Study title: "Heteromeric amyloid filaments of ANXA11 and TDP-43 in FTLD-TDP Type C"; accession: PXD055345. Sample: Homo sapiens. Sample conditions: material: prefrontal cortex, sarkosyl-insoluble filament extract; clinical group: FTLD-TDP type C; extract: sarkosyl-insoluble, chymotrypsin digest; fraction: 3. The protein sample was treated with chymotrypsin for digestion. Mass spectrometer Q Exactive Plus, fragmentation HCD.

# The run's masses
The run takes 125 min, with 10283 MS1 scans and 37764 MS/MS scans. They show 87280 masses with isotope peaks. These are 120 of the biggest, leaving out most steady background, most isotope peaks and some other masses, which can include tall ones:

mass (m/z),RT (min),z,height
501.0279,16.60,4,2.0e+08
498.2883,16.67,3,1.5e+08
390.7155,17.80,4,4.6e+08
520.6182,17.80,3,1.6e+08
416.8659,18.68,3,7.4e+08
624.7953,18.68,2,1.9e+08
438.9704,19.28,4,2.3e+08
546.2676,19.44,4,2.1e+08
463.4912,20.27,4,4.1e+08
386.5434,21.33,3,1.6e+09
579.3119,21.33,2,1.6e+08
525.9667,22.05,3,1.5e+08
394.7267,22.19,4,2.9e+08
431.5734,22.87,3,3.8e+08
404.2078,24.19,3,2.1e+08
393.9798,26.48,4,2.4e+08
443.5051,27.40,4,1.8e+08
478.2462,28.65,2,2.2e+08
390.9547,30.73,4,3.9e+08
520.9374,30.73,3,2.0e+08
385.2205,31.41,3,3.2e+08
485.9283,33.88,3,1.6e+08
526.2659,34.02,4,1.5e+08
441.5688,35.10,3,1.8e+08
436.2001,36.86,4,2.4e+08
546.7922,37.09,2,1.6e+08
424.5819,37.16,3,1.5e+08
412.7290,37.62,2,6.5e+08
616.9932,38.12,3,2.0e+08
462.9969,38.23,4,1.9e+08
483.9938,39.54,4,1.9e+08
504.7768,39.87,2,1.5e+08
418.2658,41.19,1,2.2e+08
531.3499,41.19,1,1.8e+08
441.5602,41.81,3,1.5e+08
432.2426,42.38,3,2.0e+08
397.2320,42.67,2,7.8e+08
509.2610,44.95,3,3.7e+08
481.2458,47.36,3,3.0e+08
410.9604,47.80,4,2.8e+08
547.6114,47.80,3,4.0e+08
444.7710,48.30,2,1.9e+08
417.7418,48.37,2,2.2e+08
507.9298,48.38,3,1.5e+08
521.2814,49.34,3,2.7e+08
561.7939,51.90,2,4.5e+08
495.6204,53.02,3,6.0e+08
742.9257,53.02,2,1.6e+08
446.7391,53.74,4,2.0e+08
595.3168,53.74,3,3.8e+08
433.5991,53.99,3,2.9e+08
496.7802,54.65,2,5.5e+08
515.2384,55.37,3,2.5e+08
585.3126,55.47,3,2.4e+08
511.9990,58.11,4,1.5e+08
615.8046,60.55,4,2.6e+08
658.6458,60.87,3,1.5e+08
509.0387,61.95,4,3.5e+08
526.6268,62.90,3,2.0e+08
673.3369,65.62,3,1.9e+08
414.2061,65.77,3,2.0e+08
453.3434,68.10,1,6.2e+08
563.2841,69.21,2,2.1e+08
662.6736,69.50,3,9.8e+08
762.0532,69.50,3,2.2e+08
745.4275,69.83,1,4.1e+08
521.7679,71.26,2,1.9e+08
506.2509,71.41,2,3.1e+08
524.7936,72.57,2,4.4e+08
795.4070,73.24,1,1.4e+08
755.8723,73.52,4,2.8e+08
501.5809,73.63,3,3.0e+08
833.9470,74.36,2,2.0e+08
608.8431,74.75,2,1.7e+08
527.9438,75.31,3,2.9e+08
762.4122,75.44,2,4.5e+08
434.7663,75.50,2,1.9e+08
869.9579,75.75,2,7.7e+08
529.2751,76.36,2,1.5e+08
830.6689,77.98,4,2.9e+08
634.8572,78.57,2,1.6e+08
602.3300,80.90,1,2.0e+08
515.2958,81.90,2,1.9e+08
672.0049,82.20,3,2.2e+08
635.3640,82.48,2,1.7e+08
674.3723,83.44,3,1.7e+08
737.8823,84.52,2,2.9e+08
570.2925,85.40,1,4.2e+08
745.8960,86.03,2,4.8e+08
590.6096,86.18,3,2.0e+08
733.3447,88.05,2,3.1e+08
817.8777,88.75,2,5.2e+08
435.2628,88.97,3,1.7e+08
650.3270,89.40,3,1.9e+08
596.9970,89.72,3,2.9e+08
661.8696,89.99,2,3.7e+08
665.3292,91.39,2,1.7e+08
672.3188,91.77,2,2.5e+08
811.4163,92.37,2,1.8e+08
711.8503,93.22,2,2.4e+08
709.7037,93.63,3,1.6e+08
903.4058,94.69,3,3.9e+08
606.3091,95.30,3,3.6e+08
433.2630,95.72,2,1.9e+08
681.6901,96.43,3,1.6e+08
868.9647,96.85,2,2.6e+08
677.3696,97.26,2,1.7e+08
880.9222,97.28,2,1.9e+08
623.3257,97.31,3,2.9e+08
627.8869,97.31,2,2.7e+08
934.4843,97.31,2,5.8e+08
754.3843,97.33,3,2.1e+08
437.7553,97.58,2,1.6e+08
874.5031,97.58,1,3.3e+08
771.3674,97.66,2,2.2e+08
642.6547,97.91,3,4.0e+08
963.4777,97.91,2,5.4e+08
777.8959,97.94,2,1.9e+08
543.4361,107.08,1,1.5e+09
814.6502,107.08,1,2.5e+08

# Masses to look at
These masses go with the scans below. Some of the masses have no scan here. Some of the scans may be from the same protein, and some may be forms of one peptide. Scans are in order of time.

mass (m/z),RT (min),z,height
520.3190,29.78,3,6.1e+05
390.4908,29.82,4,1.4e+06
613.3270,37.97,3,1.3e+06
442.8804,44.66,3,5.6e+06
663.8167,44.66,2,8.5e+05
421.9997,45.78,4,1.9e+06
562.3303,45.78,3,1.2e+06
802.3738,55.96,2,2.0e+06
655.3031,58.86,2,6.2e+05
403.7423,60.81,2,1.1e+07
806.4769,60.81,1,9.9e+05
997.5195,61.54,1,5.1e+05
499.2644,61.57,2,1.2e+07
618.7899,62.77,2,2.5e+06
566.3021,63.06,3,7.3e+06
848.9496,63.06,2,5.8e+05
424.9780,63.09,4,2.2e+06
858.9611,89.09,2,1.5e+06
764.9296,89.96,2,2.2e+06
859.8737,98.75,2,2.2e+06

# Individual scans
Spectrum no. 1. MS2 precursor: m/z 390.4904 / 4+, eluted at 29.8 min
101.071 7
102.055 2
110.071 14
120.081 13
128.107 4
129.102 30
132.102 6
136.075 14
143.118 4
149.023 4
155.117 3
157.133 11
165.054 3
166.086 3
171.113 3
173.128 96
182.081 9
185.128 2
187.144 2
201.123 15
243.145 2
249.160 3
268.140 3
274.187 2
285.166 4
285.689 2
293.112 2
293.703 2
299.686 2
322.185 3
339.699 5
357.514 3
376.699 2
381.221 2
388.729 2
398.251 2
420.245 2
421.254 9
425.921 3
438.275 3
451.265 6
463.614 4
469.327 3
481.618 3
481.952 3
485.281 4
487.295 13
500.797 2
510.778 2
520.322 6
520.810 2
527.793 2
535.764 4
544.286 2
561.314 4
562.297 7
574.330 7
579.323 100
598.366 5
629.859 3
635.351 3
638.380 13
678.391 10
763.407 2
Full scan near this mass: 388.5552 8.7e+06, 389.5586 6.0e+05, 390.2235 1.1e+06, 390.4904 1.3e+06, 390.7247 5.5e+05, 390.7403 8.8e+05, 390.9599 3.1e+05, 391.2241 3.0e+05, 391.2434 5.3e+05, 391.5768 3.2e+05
Marked peaks: 166.09 [y1]; 322.19 [y2]; 421.25 [y3]; 520.32 [y4]; 635.35 [y5]; 763.41 [y6]; 574.33 [y9^2+]; 638.38 [y10^2+]; 425.92 [y10^3+]; 463.61 [y11^3+]; 487.30 [y12^3+]; 171.11 [b2]; 629.86 [y10-NH3^2+]; 143.12 [a2]; 101.07 [Q immonium]; 120.08 [F immonium]
Interpretation: VAIKKKQQDVVRF [secure]
Protein: SH3 domain-binding glutamic acid-rich-like protein 2 (SH3BGRL2, Q9UJC5)

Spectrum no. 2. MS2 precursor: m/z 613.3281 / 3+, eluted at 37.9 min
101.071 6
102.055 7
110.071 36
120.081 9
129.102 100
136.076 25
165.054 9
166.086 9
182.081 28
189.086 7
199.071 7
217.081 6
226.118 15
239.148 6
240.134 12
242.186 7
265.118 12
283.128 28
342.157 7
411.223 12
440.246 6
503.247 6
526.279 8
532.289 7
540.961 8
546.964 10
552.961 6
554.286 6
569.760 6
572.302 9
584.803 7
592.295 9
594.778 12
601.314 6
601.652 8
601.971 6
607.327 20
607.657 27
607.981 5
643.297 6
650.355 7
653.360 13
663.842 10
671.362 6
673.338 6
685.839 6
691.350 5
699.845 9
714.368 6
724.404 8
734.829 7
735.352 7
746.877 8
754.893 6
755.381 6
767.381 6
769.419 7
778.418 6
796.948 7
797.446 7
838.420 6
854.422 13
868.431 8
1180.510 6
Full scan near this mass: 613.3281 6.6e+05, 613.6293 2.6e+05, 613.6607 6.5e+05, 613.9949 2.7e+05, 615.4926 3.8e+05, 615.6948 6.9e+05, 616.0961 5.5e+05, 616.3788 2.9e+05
Marked peaks: 182.08 [y1]; 283.13 [y2]; 411.22 [y3]; 767.38 [y6]; 854.42 [y7]; 754.89 [y13^2+]; 217.08 [b2]; 572.30 [b5]; 671.36 [b6]; 650.36 [b12^2+]; 714.37 [b13^2+]; 778.42 [b14^2+]; 265.12 [y2-H2O]; 199.07 [b2-H2O]; 440.25 [b4-H2O]; 554.29 [b5-H2O]; 653.36 [b6-H2O]; 724.40 [b7-H2O]; 584.80 [b11-H2O^2+]; 769.42 [b14-H2O^2+]; 102.06 [a1]; 189.09 [a2]; 607.33 [p-H2O^3+]; 607.66 [p-NH3^3+]; 242.19 [LK internal]; 101.07 [Q immonium]; 136.08 [Y immonium]
Interpretation: ESLKNVANKSDLQKTY [secure]
Protein: Catenin alpha-3 (CTNNA3, Q9UI47)

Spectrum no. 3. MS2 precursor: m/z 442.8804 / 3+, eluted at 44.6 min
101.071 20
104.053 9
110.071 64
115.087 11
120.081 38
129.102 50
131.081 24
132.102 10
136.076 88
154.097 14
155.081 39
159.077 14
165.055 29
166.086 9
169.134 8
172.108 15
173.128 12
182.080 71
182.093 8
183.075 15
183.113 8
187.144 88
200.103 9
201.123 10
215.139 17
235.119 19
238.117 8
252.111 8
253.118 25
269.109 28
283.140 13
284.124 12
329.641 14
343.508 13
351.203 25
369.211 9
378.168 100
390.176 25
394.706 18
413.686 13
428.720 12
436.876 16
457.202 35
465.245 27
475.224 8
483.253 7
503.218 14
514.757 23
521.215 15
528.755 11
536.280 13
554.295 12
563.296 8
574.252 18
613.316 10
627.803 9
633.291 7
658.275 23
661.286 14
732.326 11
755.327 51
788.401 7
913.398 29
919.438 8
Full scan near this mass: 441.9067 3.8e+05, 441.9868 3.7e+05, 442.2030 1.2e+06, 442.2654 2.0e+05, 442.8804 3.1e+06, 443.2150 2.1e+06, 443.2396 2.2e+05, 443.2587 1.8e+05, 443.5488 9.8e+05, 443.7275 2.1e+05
Marked peaks: 182.08 [y1]; 253.12 [y2]; 390.18 [y3]; 521.22 [y4]; 658.28 [y5]; 329.64 [y5^2+]; 755.33 [y6]; 378.17 [y6^2+]; 413.69 [y7^2+]; 913.40 [y8]; 457.20 [y8^2+]; 200.10 [b2]; 182.09 [b2-H2O]; 183.08 [b2-NH3]; 283.14 [b3-H2O]; 284.12 [b3-NH3]; 483.25 [b5-H2O]; 554.30 [b6-H2O]; 788.40 [b8-H2O]; 394.71 [b8-H2O^2+]; 919.44 [b9-H2O]; 528.76 [b10-H2O^2+]; 101.07 [a1]; 172.11 [a2]; 436.88 [p-H2O^3+]; 131.08 [SA-CO internal]; 159.08 [SA internal]; 173.13 [IS-CO internal]; 183.11 [IS-H2O internal]; 187.14 [TI-CO internal]; 201.12 [IS internal]; 215.14 [TI internal]; 235.12 [PH internal]; 369.21 [ISAP internal]; 503.22 [PHMH internal]; 574.25 [PHMHA internal]; 104.05 [M immonium]; 110.07 [H immonium]; 136.08 [Y immonium]
Interpretation: QATISAPHMHAY [secure]
Protein: Protein-L-isoaspartate(D-aspartate) O-methyltransferase (PCMT1, P22061)

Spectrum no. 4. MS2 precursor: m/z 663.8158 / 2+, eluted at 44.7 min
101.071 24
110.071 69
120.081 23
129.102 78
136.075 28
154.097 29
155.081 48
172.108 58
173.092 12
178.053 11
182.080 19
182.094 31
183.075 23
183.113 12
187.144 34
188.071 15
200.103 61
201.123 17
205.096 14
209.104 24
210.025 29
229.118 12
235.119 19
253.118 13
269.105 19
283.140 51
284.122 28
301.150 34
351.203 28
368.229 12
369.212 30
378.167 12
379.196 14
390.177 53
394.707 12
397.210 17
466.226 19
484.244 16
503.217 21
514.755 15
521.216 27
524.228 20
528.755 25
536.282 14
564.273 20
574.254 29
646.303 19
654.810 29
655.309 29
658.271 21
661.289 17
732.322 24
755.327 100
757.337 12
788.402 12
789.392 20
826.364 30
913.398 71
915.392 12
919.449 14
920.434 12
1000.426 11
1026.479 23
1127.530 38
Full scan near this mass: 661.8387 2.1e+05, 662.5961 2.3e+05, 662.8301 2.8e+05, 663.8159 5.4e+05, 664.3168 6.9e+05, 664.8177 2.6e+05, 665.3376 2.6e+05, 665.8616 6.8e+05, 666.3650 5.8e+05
The same neutral mass as scan 3, at another charge and at about the same time. Recurring here: that scan's y1, y2, y3, y4, y5, y6, y6^2+ and y8.
Marked peaks: 182.08 [y1]; 253.12 [y2]; 390.18 [y3]; 521.22 [y4]; 658.27 [y5]; 755.33 [y6]; 378.17 [y6^2+]; 826.36 [y7]; 913.40 [y8]; 1026.48 [y9]; 1127.53 [y10]; 564.27 [y10^2+]; 200.10 [b2]; 301.15 [b3]; 182.09 [b2-H2O]; 183.08 [b2-NH3]; 283.14 [b3-H2O]; 284.12 [b3-NH3]; 397.21 [b4-NH3]; 484.24 [b5-NH3]; 788.40 [b8-H2O]; 789.39 [b8-NH3]; 394.71 [b8-H2O^2+]; 919.45 [b9-H2O]; 920.43 [b9-NH3]; 528.76 [b10-H2O^2+]; 101.07 [a1]; 172.11 [a2]; 654.81 [p-H2O^2+]; 155.08 [AT-H2O internal]; 173.09 [AT internal]; 183.11 [IS-H2O internal]; 201.12 [IS internal]; 209.10 [HA internal]; 235.12 [PH internal]; 269.11 [HM internal]; 369.21 [ISAP internal]; 503.22 [PHMH internal]; 574.25 [PHMHA internal]; 110.07 [H immonium]; 136.08 [Y immonium]; 655.31 [p-H2O^2+ iso1]
Interpretation: QATISAPHMHAY [secure]
Protein: Protein-L-isoaspartate(D-aspartate) O-methyltransferase (PCMT1, P22061)

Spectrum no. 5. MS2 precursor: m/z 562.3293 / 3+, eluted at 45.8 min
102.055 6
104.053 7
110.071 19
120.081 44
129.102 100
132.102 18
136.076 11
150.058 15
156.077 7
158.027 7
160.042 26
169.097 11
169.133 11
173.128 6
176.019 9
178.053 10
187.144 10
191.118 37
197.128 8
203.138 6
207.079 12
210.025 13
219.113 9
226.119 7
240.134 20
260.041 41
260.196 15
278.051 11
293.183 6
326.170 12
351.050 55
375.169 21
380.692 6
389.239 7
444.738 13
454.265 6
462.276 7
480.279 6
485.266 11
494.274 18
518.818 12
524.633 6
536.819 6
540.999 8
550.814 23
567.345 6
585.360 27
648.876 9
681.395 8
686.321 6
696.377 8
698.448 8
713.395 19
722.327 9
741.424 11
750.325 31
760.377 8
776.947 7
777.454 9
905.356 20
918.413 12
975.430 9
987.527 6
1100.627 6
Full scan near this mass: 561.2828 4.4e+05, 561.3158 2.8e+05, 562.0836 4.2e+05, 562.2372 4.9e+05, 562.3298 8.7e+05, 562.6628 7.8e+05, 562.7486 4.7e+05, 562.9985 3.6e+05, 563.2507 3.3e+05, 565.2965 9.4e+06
Marked peaks: 132.10 [y1]; 260.20 [y2]; 389.24 [y3]; 585.36 [y5]; 293.18 [y5^2+]; 698.45 [y6]; 760.38 [b6]; 380.69 [b6^2+]; 444.74 [b7^2+]; 494.27 [b8^2+]; 1100.63 [b9]; 550.81 [b9^2+]; 648.88 [b11^2+]; 713.40 [b12^2+]; 567.35 [y5-H2O]; 696.38 [b6-CH4SO]; 485.27 [b8-H2O^2+]; 541.00 [p-CH4SO^3+]; 326.17 [PVE internal]; 454.27 [PVEK internal]; 102.06 [E immonium]; 104.05 [M immonium]
Interpretation: KRM(ox)NVDKVIPVEKL [secure]
Protein: Microtubule-associated protein RP/EB family member 2 (MAPRE2, Q15555)

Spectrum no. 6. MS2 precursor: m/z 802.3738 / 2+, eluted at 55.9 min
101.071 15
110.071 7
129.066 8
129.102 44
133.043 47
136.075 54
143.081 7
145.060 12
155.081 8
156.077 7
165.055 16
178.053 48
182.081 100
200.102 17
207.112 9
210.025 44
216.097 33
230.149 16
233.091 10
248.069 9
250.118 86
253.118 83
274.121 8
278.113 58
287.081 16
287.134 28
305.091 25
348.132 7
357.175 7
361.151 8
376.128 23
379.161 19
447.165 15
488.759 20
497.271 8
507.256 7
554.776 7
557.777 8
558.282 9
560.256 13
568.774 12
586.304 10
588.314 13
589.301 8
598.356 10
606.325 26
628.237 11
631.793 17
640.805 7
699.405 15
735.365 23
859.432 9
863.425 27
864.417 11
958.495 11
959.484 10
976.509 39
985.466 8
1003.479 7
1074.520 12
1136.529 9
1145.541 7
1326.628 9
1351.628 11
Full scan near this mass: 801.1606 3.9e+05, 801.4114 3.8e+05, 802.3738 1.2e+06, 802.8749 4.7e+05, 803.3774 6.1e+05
Marked peaks: 182.08 [y1]; 253.12 [y2]; 628.24 [y6]; 1326.63 [y12]; 278.11 [b2]; 379.16 [b3]; 507.26 [b4]; 606.33 [b5]; 735.37 [b6]; 863.43 [b7]; 976.51 [b8]; 488.76 [b8^2+]; 1136.53 [b9]; 568.77 [b9^2+]; 640.81 [b11^2+]; 1351.63 [b12]; 361.15 [b3-H2O]; 588.31 [b5-H2O]; 589.30 [b5-NH3]; 958.50 [b8-H2O]; 959.48 [b8-NH3]; 560.26 [b9-NH3^2+]; 631.79 [b11-H2O^2+]; 250.12 [a2]; 129.07 [GA internal]; 143.08 [AA internal]; 145.06 [SG internal]; 200.10 [GAA internal]; 216.10 [SGA internal]; 230.15 [TK internal]; 248.07 [C(cam)S internal]; 274.12 [LC(cam) internal]; 287.08 [C(cam)SG-H2O internal]; 287.13 [SGAA internal]; 305.09 [C(cam)SG internal]; 357.18 [VEQ internal]; 376.13 [C(cam)SGA internal]; 101.07 [Q immonium]; 133.04 [C(cam) immonium]; 136.08 [Y immonium]
Interpretation: NYTKVEQLC(cam)SGAAY [secure]
Protein: Microtubule-associated protein RP/EB family member 2 (MAPRE2, Q15555)

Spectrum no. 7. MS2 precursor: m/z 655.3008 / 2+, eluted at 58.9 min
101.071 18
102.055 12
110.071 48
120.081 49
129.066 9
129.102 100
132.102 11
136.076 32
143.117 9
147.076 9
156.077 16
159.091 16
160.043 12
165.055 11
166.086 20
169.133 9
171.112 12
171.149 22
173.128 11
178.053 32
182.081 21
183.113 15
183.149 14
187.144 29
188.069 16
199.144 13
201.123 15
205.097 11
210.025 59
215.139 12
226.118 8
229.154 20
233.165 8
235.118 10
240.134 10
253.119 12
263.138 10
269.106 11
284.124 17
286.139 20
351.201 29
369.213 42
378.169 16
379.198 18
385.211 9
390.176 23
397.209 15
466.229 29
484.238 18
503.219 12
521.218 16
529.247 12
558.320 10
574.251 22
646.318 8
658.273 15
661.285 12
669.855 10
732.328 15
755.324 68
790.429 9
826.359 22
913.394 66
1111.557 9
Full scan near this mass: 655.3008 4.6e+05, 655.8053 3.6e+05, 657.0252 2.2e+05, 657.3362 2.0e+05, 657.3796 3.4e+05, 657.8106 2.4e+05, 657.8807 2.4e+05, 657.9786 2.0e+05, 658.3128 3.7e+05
Relative to scan 4, the neutral mass is about 17.03 Da lighter. Recurring here: that scan's y2, y3, y4, y5, y6, y6^2+, y7 and y8. Moved by the same mass: scan 4's b3 to 284.12.
Marked peaks: 182.08 [y1]; 253.12 [y2]; 390.18 [y3]; 521.22 [y4]; 658.27 [y5]; 755.32 [y6]; 378.17 [y6^2+]; 826.36 [y7]; 913.39 [y8]; 284.12 [b3]; 397.21 [b4]; 484.24 [b5]; 529.25 [b10^2+]; 379.20 [b4-H2O]; 466.23 [b5-H2O]; 369.21 [a4]; 503.22 [PHMH internal]; 574.25 [PHMHA internal]; 101.07 [Q immonium]; 110.07 [H immonium]; 136.08 [Y immonium]
Interpretation: (pyro)-QATISAPHMHAY [secure]
Protein: Protein-L-isoaspartate(D-aspartate) O-methyltransferase (PCMT1, P22061)

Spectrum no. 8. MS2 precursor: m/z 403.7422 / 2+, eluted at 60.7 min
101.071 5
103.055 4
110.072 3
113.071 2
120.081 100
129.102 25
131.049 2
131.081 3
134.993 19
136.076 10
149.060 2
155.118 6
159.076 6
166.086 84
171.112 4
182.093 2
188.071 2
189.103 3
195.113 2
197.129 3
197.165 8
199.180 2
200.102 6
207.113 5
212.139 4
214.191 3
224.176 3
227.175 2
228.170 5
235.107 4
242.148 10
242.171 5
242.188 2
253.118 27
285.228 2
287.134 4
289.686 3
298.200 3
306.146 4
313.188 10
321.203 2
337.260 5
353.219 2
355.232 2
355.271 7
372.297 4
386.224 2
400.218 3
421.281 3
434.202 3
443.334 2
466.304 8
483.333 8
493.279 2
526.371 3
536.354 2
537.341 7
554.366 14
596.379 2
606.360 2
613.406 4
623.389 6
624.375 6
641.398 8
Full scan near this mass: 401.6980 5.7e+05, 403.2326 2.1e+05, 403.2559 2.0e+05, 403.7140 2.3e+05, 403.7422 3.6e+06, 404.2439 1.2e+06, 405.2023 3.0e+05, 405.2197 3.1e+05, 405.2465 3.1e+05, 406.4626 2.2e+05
Marked peaks: 166.09 [y1]; 253.12 [y2]; 242.19 [b2]; 355.27 [b3]; 483.33 [b4]; 242.17 [b4^2+]; 554.37 [b5]; 641.40 [b6]; 321.20 [b6^2+]; 235.11 [y2-H2O]; 306.15 [y3-H2O]; 434.20 [y4-H2O]; 224.18 [b2-H2O]; 337.26 [b3-H2O]; 466.30 [b4-NH3]; 536.35 [b5-H2O]; 537.34 [b5-NH3]; 623.39 [b6-H2O]; 624.38 [b6-NH3]; 214.19 [a2]; 526.37 [a5]; 613.41 [a6]; 131.08 [AS-CO internal]; 159.08 [AS internal]; 199.18 [LL-CO internal]; 200.10 [QA internal]; 227.18 [LL internal]; 287.13 [QAS internal]; 313.19 [LQA internal]; 355.23 [LLQ internal]; 400.22 [LQAS internal]; 101.07 [Q immonium]; 120.08 [F immonium]
Interpretation: KLLQASF [secure]
Protein: Microtubule-associated protein RP/EB family member 2 (MAPRE2, Q15555)

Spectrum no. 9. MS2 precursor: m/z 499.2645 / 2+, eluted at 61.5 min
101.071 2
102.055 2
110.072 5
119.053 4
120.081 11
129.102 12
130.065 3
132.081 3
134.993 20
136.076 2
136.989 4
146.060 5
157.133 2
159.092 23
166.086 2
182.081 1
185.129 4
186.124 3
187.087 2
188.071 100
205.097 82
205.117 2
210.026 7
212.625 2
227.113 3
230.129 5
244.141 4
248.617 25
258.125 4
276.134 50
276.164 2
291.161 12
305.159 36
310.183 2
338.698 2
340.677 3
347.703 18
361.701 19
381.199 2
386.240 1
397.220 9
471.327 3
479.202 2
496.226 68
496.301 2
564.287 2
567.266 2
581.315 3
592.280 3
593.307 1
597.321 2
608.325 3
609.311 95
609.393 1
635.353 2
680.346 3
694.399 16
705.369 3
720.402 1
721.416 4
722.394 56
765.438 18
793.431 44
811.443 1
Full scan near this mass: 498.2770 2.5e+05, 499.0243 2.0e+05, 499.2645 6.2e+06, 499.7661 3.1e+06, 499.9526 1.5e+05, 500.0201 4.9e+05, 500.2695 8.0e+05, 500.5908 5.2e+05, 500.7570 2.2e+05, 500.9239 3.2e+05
Marked peaks: 205.10 [y1]; 276.13 [y2]; 244.14 [b2]; 381.20 [b3]; 496.23 [b4]; 248.62 [b4^2+]; 609.31 [b5]; 305.16 [b5^2+]; 722.39 [b6]; 361.70 [b6^2+]; 793.43 [b7]; 397.22 [b7^2+]; 187.09 [y1-H2O]; 258.13 [y2-H2O]; 227.11 [b2-NH3]; 479.20 [b4-NH3]; 592.28 [b5-NH3]; 705.37 [b6-NH3]; 581.32 [a5]; 694.40 [a6]; 765.44 [a7]; 157.13 [IA-CO internal]; 185.13 [IA internal]; 110.07 [H immonium]; 159.09 [W immonium]
Interpretation: SRHDIIAW [secure]
Protein: Microtubule-associated protein RP/EB family member 2 (MAPRE2, Q15555)

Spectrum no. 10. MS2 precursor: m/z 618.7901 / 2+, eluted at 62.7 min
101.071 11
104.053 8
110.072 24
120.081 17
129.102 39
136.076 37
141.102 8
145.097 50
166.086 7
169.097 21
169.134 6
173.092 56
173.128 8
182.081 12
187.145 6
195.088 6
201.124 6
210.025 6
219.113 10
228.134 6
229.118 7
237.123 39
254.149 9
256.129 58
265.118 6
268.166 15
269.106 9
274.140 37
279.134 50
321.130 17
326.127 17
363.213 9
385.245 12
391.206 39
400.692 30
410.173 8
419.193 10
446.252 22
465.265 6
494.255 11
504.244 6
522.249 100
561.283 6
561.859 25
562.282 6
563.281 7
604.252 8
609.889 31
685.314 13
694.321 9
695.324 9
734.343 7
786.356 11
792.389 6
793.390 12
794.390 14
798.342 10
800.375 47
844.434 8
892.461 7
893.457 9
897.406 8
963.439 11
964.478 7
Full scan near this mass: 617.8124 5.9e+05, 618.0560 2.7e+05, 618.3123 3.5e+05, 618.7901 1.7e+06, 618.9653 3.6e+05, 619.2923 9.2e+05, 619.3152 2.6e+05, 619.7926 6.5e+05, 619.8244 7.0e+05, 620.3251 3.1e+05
Marked peaks: 182.08 [y1]; 279.13 [y2]; 410.17 [y3]; 604.25 [y5]; 800.38 [y7]; 400.69 [y7^2+]; 963.44 [y8]; 173.09 [b2]; 274.14 [b3]; 256.13 [b3-H2O]; 419.19 [b4-H2O]; 145.10 [a2]; 254.15 [PVG internal]; 326.13 [GHM internal]; 391.21 [PVGH internal]; 522.25 [PVGHM internal]; 104.05 [M immonium]; 110.07 [H immonium]; 136.08 [Y immonium]
Interpretation: TATYPVGHMPY [secure]
Protein: Mineralization regulator ANKH (ANKH, Q9HCJ1)

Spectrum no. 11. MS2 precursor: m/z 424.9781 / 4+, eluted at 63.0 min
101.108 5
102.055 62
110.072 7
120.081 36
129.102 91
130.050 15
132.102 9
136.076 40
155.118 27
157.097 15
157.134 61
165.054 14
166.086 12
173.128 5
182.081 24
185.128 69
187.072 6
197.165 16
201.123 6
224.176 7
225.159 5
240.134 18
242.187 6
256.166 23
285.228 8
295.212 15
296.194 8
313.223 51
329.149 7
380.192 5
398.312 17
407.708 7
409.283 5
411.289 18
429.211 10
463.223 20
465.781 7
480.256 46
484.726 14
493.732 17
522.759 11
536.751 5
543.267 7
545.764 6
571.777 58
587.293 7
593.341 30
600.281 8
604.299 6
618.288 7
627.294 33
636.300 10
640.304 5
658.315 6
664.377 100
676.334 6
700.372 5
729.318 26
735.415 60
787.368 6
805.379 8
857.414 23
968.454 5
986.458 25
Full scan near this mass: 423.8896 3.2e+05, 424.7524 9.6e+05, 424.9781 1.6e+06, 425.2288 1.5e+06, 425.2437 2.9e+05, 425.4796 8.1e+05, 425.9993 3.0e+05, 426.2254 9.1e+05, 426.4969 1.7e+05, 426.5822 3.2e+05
Marked peaks: 182.08 [y1]; 329.15 [y2]; 600.28 [y4]; 729.32 [y5]; 857.41 [y6]; 429.21 [y6^2+]; 986.46 [y7]; 493.73 [y7^2+]; 543.27 [y8^2+]; 571.78 [y9^2+]; 636.30 [y10^2+]; 242.19 [b2]; 313.22 [b3]; 968.45 [y7-H2O]; 484.73 [y7-H2O^2+]; 627.29 [y10-H2O^2+]; 224.18 [b2-H2O]; 225.16 [b2-NH3]; 295.21 [b3-H2O]; 296.19 [b3-NH3]; 409.28 [b4-NH3]; 101.11 [a1]; 285.23 [a3]; 102.06 [E immonium]; 120.08 [F immonium]; 136.08 [Y immonium]
Interpretation: KLALEGVEKERDFY [secure]
Protein: Microtubule-associated protein RP/EB family member 2 (MAPRE2, Q15555)

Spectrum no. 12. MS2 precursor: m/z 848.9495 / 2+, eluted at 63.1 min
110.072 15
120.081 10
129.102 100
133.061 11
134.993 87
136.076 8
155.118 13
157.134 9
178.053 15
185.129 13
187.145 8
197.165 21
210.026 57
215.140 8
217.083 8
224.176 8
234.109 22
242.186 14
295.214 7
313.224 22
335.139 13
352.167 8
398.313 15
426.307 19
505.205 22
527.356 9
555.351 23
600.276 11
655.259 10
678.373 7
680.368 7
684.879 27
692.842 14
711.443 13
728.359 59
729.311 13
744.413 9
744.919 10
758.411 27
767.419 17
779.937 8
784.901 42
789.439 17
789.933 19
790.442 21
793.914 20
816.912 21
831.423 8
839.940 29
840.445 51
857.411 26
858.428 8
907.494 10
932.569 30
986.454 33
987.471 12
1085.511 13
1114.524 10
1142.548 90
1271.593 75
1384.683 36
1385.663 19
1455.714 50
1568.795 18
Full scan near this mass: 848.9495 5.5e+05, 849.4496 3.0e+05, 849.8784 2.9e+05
The same neutral mass as scan 11, in a different charge state and at about the same time. Shared peaks include that scan's b2, b3, y4, y5, y6 and y7.
Marked peaks: 600.28 [y4]; 729.31 [y5]; 857.41 [y6]; 986.45 [y7]; 1085.51 [y8]; 1142.55 [y9]; 1271.59 [y10]; 1384.68 [y11]; 692.84 [y11^2+]; 1455.71 [y12]; 728.36 [y12^2+]; 1568.80 [y13]; 784.90 [y13^2+]; 242.19 [b2]; 313.22 [b3]; 426.31 [b4]; 555.35 [b5]; 711.44 [b7]; 684.88 [b12^2+]; 758.41 [b13^2+]; 224.18 [b2-H2O]; 295.21 [b3-H2O]; 398.31 [a4]; 527.36 [a5]; 839.94 [p-H2O^2+]; 840.45 [p-NH3^2+]; 157.13 [LA-CO internal]; 185.13 [LA internal]; 120.08 [F immonium]; 136.08 [Y immonium]
Interpretation: KLALEGVEKERDFY [secure]
Protein: Microtubule-associated protein RP/EB family member 2 (MAPRE2, Q15555)

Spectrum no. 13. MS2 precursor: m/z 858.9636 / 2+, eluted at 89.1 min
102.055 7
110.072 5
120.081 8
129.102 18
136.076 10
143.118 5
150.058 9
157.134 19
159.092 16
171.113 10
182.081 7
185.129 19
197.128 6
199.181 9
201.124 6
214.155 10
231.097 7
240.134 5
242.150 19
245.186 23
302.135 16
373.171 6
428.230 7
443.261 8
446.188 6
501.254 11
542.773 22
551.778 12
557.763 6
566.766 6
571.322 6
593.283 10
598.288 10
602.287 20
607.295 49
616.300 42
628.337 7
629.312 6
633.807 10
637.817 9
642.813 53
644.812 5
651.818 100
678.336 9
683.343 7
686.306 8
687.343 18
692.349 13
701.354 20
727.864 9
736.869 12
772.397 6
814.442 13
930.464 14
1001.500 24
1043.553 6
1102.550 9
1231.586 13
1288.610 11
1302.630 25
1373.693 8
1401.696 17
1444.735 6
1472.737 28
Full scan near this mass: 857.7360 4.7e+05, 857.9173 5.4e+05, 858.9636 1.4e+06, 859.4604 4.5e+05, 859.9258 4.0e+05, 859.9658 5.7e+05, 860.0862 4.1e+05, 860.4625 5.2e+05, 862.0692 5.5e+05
Marked peaks: 245.19 [y2]; 571.32 [b5]; 628.34 [b6]; 772.40 [b8]; 930.46 [b10]; 1001.50 [b11]; 501.25 [b11^2+]; 1102.55 [b12]; 551.78 [b12^2+]; 1231.59 [b13]; 616.30 [b13^2+]; 1302.63 [b14]; 651.82 [b14^2+]; 1401.70 [b15]; 701.35 [b15^2+]; 1472.74 [b16]; 736.87 [b16^2+]; 542.77 [b12-H2O^2+]; 607.30 [b13-H2O^2+]; 642.81 [b14-H2O^2+]; 692.35 [b15-H2O^2+]; 727.86 [b16-H2O^2+]; 1444.74 [a16]; 143.12 [LG-CO internal]; 157.13 [AI-CO internal]; 171.11 [LG internal]; 185.13 [AI internal]; 231.10 [TE internal]; 242.15 [AVA internal]; 302.14 [ATE internal]; 373.17 [AATE internal]; 102.06 [E immonium]
Interpretation: VSRDLGGSSAATEAVAIL [secure]
Protein: Mineralization regulator ANKH (ANKH, Q9HCJ1)

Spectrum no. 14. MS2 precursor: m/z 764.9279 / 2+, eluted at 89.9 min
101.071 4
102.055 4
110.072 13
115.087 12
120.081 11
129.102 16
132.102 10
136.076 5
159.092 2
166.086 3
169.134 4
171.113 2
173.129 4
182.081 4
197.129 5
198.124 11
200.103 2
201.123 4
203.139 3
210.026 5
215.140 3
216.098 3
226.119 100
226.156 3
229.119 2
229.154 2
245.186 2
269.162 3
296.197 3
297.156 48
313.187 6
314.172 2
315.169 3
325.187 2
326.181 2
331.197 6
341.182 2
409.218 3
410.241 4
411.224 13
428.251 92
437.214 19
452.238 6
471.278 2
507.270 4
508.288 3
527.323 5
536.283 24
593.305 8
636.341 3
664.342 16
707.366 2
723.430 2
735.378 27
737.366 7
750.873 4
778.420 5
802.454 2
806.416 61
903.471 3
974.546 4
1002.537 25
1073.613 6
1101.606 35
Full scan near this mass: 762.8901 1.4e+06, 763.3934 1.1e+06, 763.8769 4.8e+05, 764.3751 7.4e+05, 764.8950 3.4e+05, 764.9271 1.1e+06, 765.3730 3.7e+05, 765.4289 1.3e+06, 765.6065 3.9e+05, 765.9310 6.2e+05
Marked peaks: 132.10 [y1]; 203.14 [y2]; 331.20 [y3]; 428.25 [y4]; 527.32 [y5]; 437.21 [b4]; 536.28 [b5]; 593.31 [b6]; 664.34 [b7]; 735.38 [b8]; 806.42 [b9]; 903.47 [b10]; 452.24 [b10^2+]; 1002.54 [b11]; 1101.61 [b12]; 313.19 [y3-H2O]; 314.17 [y3-NH3]; 410.24 [y4-H2O]; 411.22 [y4-NH3]; 409.22 [a4]; 508.29 [a5]; 778.42 [a9]; 974.55 [a11]; 1073.61 [a12]; 169.13 [PV-CO internal]; 197.13 [PV internal]; 198.12 [PQ-CO internal]; 200.10 [QA internal]; 226.12 [PQ internal]; 296.20 [PVV internal]; 297.16 [PQA internal]; 325.19 [VPQ internal]; 101.07 [Q immonium]; 110.07 [H immonium]
Interpretation: DAIHVGAAAPVVPQAL [secure]
Protein: Protein-L-isoaspartate(D-aspartate) O-methyltransferase (PCMT1, P22061)

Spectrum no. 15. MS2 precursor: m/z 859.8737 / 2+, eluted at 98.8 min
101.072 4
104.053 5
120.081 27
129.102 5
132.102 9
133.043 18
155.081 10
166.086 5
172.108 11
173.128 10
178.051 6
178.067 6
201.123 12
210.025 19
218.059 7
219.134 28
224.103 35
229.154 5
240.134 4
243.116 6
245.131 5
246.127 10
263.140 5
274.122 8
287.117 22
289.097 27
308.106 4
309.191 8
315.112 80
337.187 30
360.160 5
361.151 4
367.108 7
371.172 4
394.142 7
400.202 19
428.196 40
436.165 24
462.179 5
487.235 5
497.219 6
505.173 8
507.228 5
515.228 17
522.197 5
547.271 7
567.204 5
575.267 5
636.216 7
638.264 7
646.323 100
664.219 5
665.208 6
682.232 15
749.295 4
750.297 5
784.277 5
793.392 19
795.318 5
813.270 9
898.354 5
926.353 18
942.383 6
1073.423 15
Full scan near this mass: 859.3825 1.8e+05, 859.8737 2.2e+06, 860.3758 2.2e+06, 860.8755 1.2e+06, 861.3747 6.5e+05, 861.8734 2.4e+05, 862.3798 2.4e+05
Marked peaks: 132.10 [y1]; 219.13 [y2]; 646.32 [y6]; 793.39 [y7]; 289.10 [b2]; 436.17 [b3]; 567.20 [b4]; 682.23 [b5]; 813.27 [b6]; 926.35 [b7]; 1073.42 [b8]; 201.12 [y2-H2O]; 664.22 [b5-H2O]; 665.21 [b5-NH3]; 133.04 [a1]; 155.08 [PG internal]; 218.06 [GC(cam) internal]; 245.13 [ML internal]; 246.13 [C(cam)I-CO internal]; 274.12 [C(cam)I internal]; 315.11 [PGC(cam) internal]; 360.16 [DML internal]; 361.15 [C(cam)IS internal]; 394.14 [FMD internal]; 428.20 [PGC(cam)I internal]; 462.18 [FPGC(cam) internal]; 507.23 [DMLF internal]; 515.23 [PGC(cam)IS internal]; 101.07 [Q immonium]; 104.05 [M immonium]; 120.08 [F immonium]
Interpretation: C(cam)QFMDMLFPGC(cam)ISL [secure]
Protein: Microtubule-associated protein RP/EB family member 2 (MAPRE2, Q15555)

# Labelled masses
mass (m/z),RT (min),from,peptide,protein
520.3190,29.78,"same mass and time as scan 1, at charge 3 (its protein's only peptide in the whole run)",VAIKKKQQDVVRF,SH3BGRL2 (rests on one peptide)
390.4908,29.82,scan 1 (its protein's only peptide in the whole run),VAIKKKQQDVVRF,SH3BGRL2 (rests on one peptide)
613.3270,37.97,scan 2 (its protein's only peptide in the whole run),ESLKNVANKSDLQKTY,CTNNA3 (rests on one peptide)
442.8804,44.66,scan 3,QATISAPHMHAY,PCMT1
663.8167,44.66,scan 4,QATISAPHMHAY,PCMT1
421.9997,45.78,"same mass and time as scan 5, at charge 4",KRM(ox)NVDKVIPVEKL,MAPRE2
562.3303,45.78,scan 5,KRM(ox)NVDKVIPVEKL,MAPRE2
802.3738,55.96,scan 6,NYTKVEQLC(cam)SGAAY,MAPRE2
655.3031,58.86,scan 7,(pyro)-QATISAPHMHAY,PCMT1
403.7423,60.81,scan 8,KLLQASF,MAPRE2
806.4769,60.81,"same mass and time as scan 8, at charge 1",KLLQASF,MAPRE2
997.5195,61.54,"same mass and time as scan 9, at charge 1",SRHDIIAW,MAPRE2
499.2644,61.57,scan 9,SRHDIIAW,MAPRE2
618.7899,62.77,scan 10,TATYPVGHMPY,ANKH
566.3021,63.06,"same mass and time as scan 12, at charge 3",KLALEGVEKERDFY,MAPRE2
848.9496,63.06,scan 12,KLALEGVEKERDFY,MAPRE2
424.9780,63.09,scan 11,KLALEGVEKERDFY,MAPRE2
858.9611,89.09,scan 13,VSRDLGGSSAATEAVAIL,ANKH
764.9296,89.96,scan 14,DAIHVGAAAPVVPQAL,PCMT1
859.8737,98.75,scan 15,C(cam)QFMDMLFPGC(cam)ISL,MAPRE2

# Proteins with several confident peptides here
- Scans 3, 4, 7 and 14: 2 peptides of Protein-L-isoaspartate(D-aspartate) O-methyltransferase (PCMT1, P22061). These scans cover residues 56-67 and 154-169 of its 227 residues.
- Scans 5, 6, 8, 9, 11, 12 and 15: 6 peptides of Microtubule-associated protein RP/EB family member 2 (MAPRE2, Q15555). These scans cover residues 59-66, 74-101, 119-139 and 255-268 of its 327 residues.
- Scans 10 and 13: 2 peptides of Mineralization regulator ANKH (ANKH, Q9HCJ1). These scans cover residues 262-290 of its 492 residues.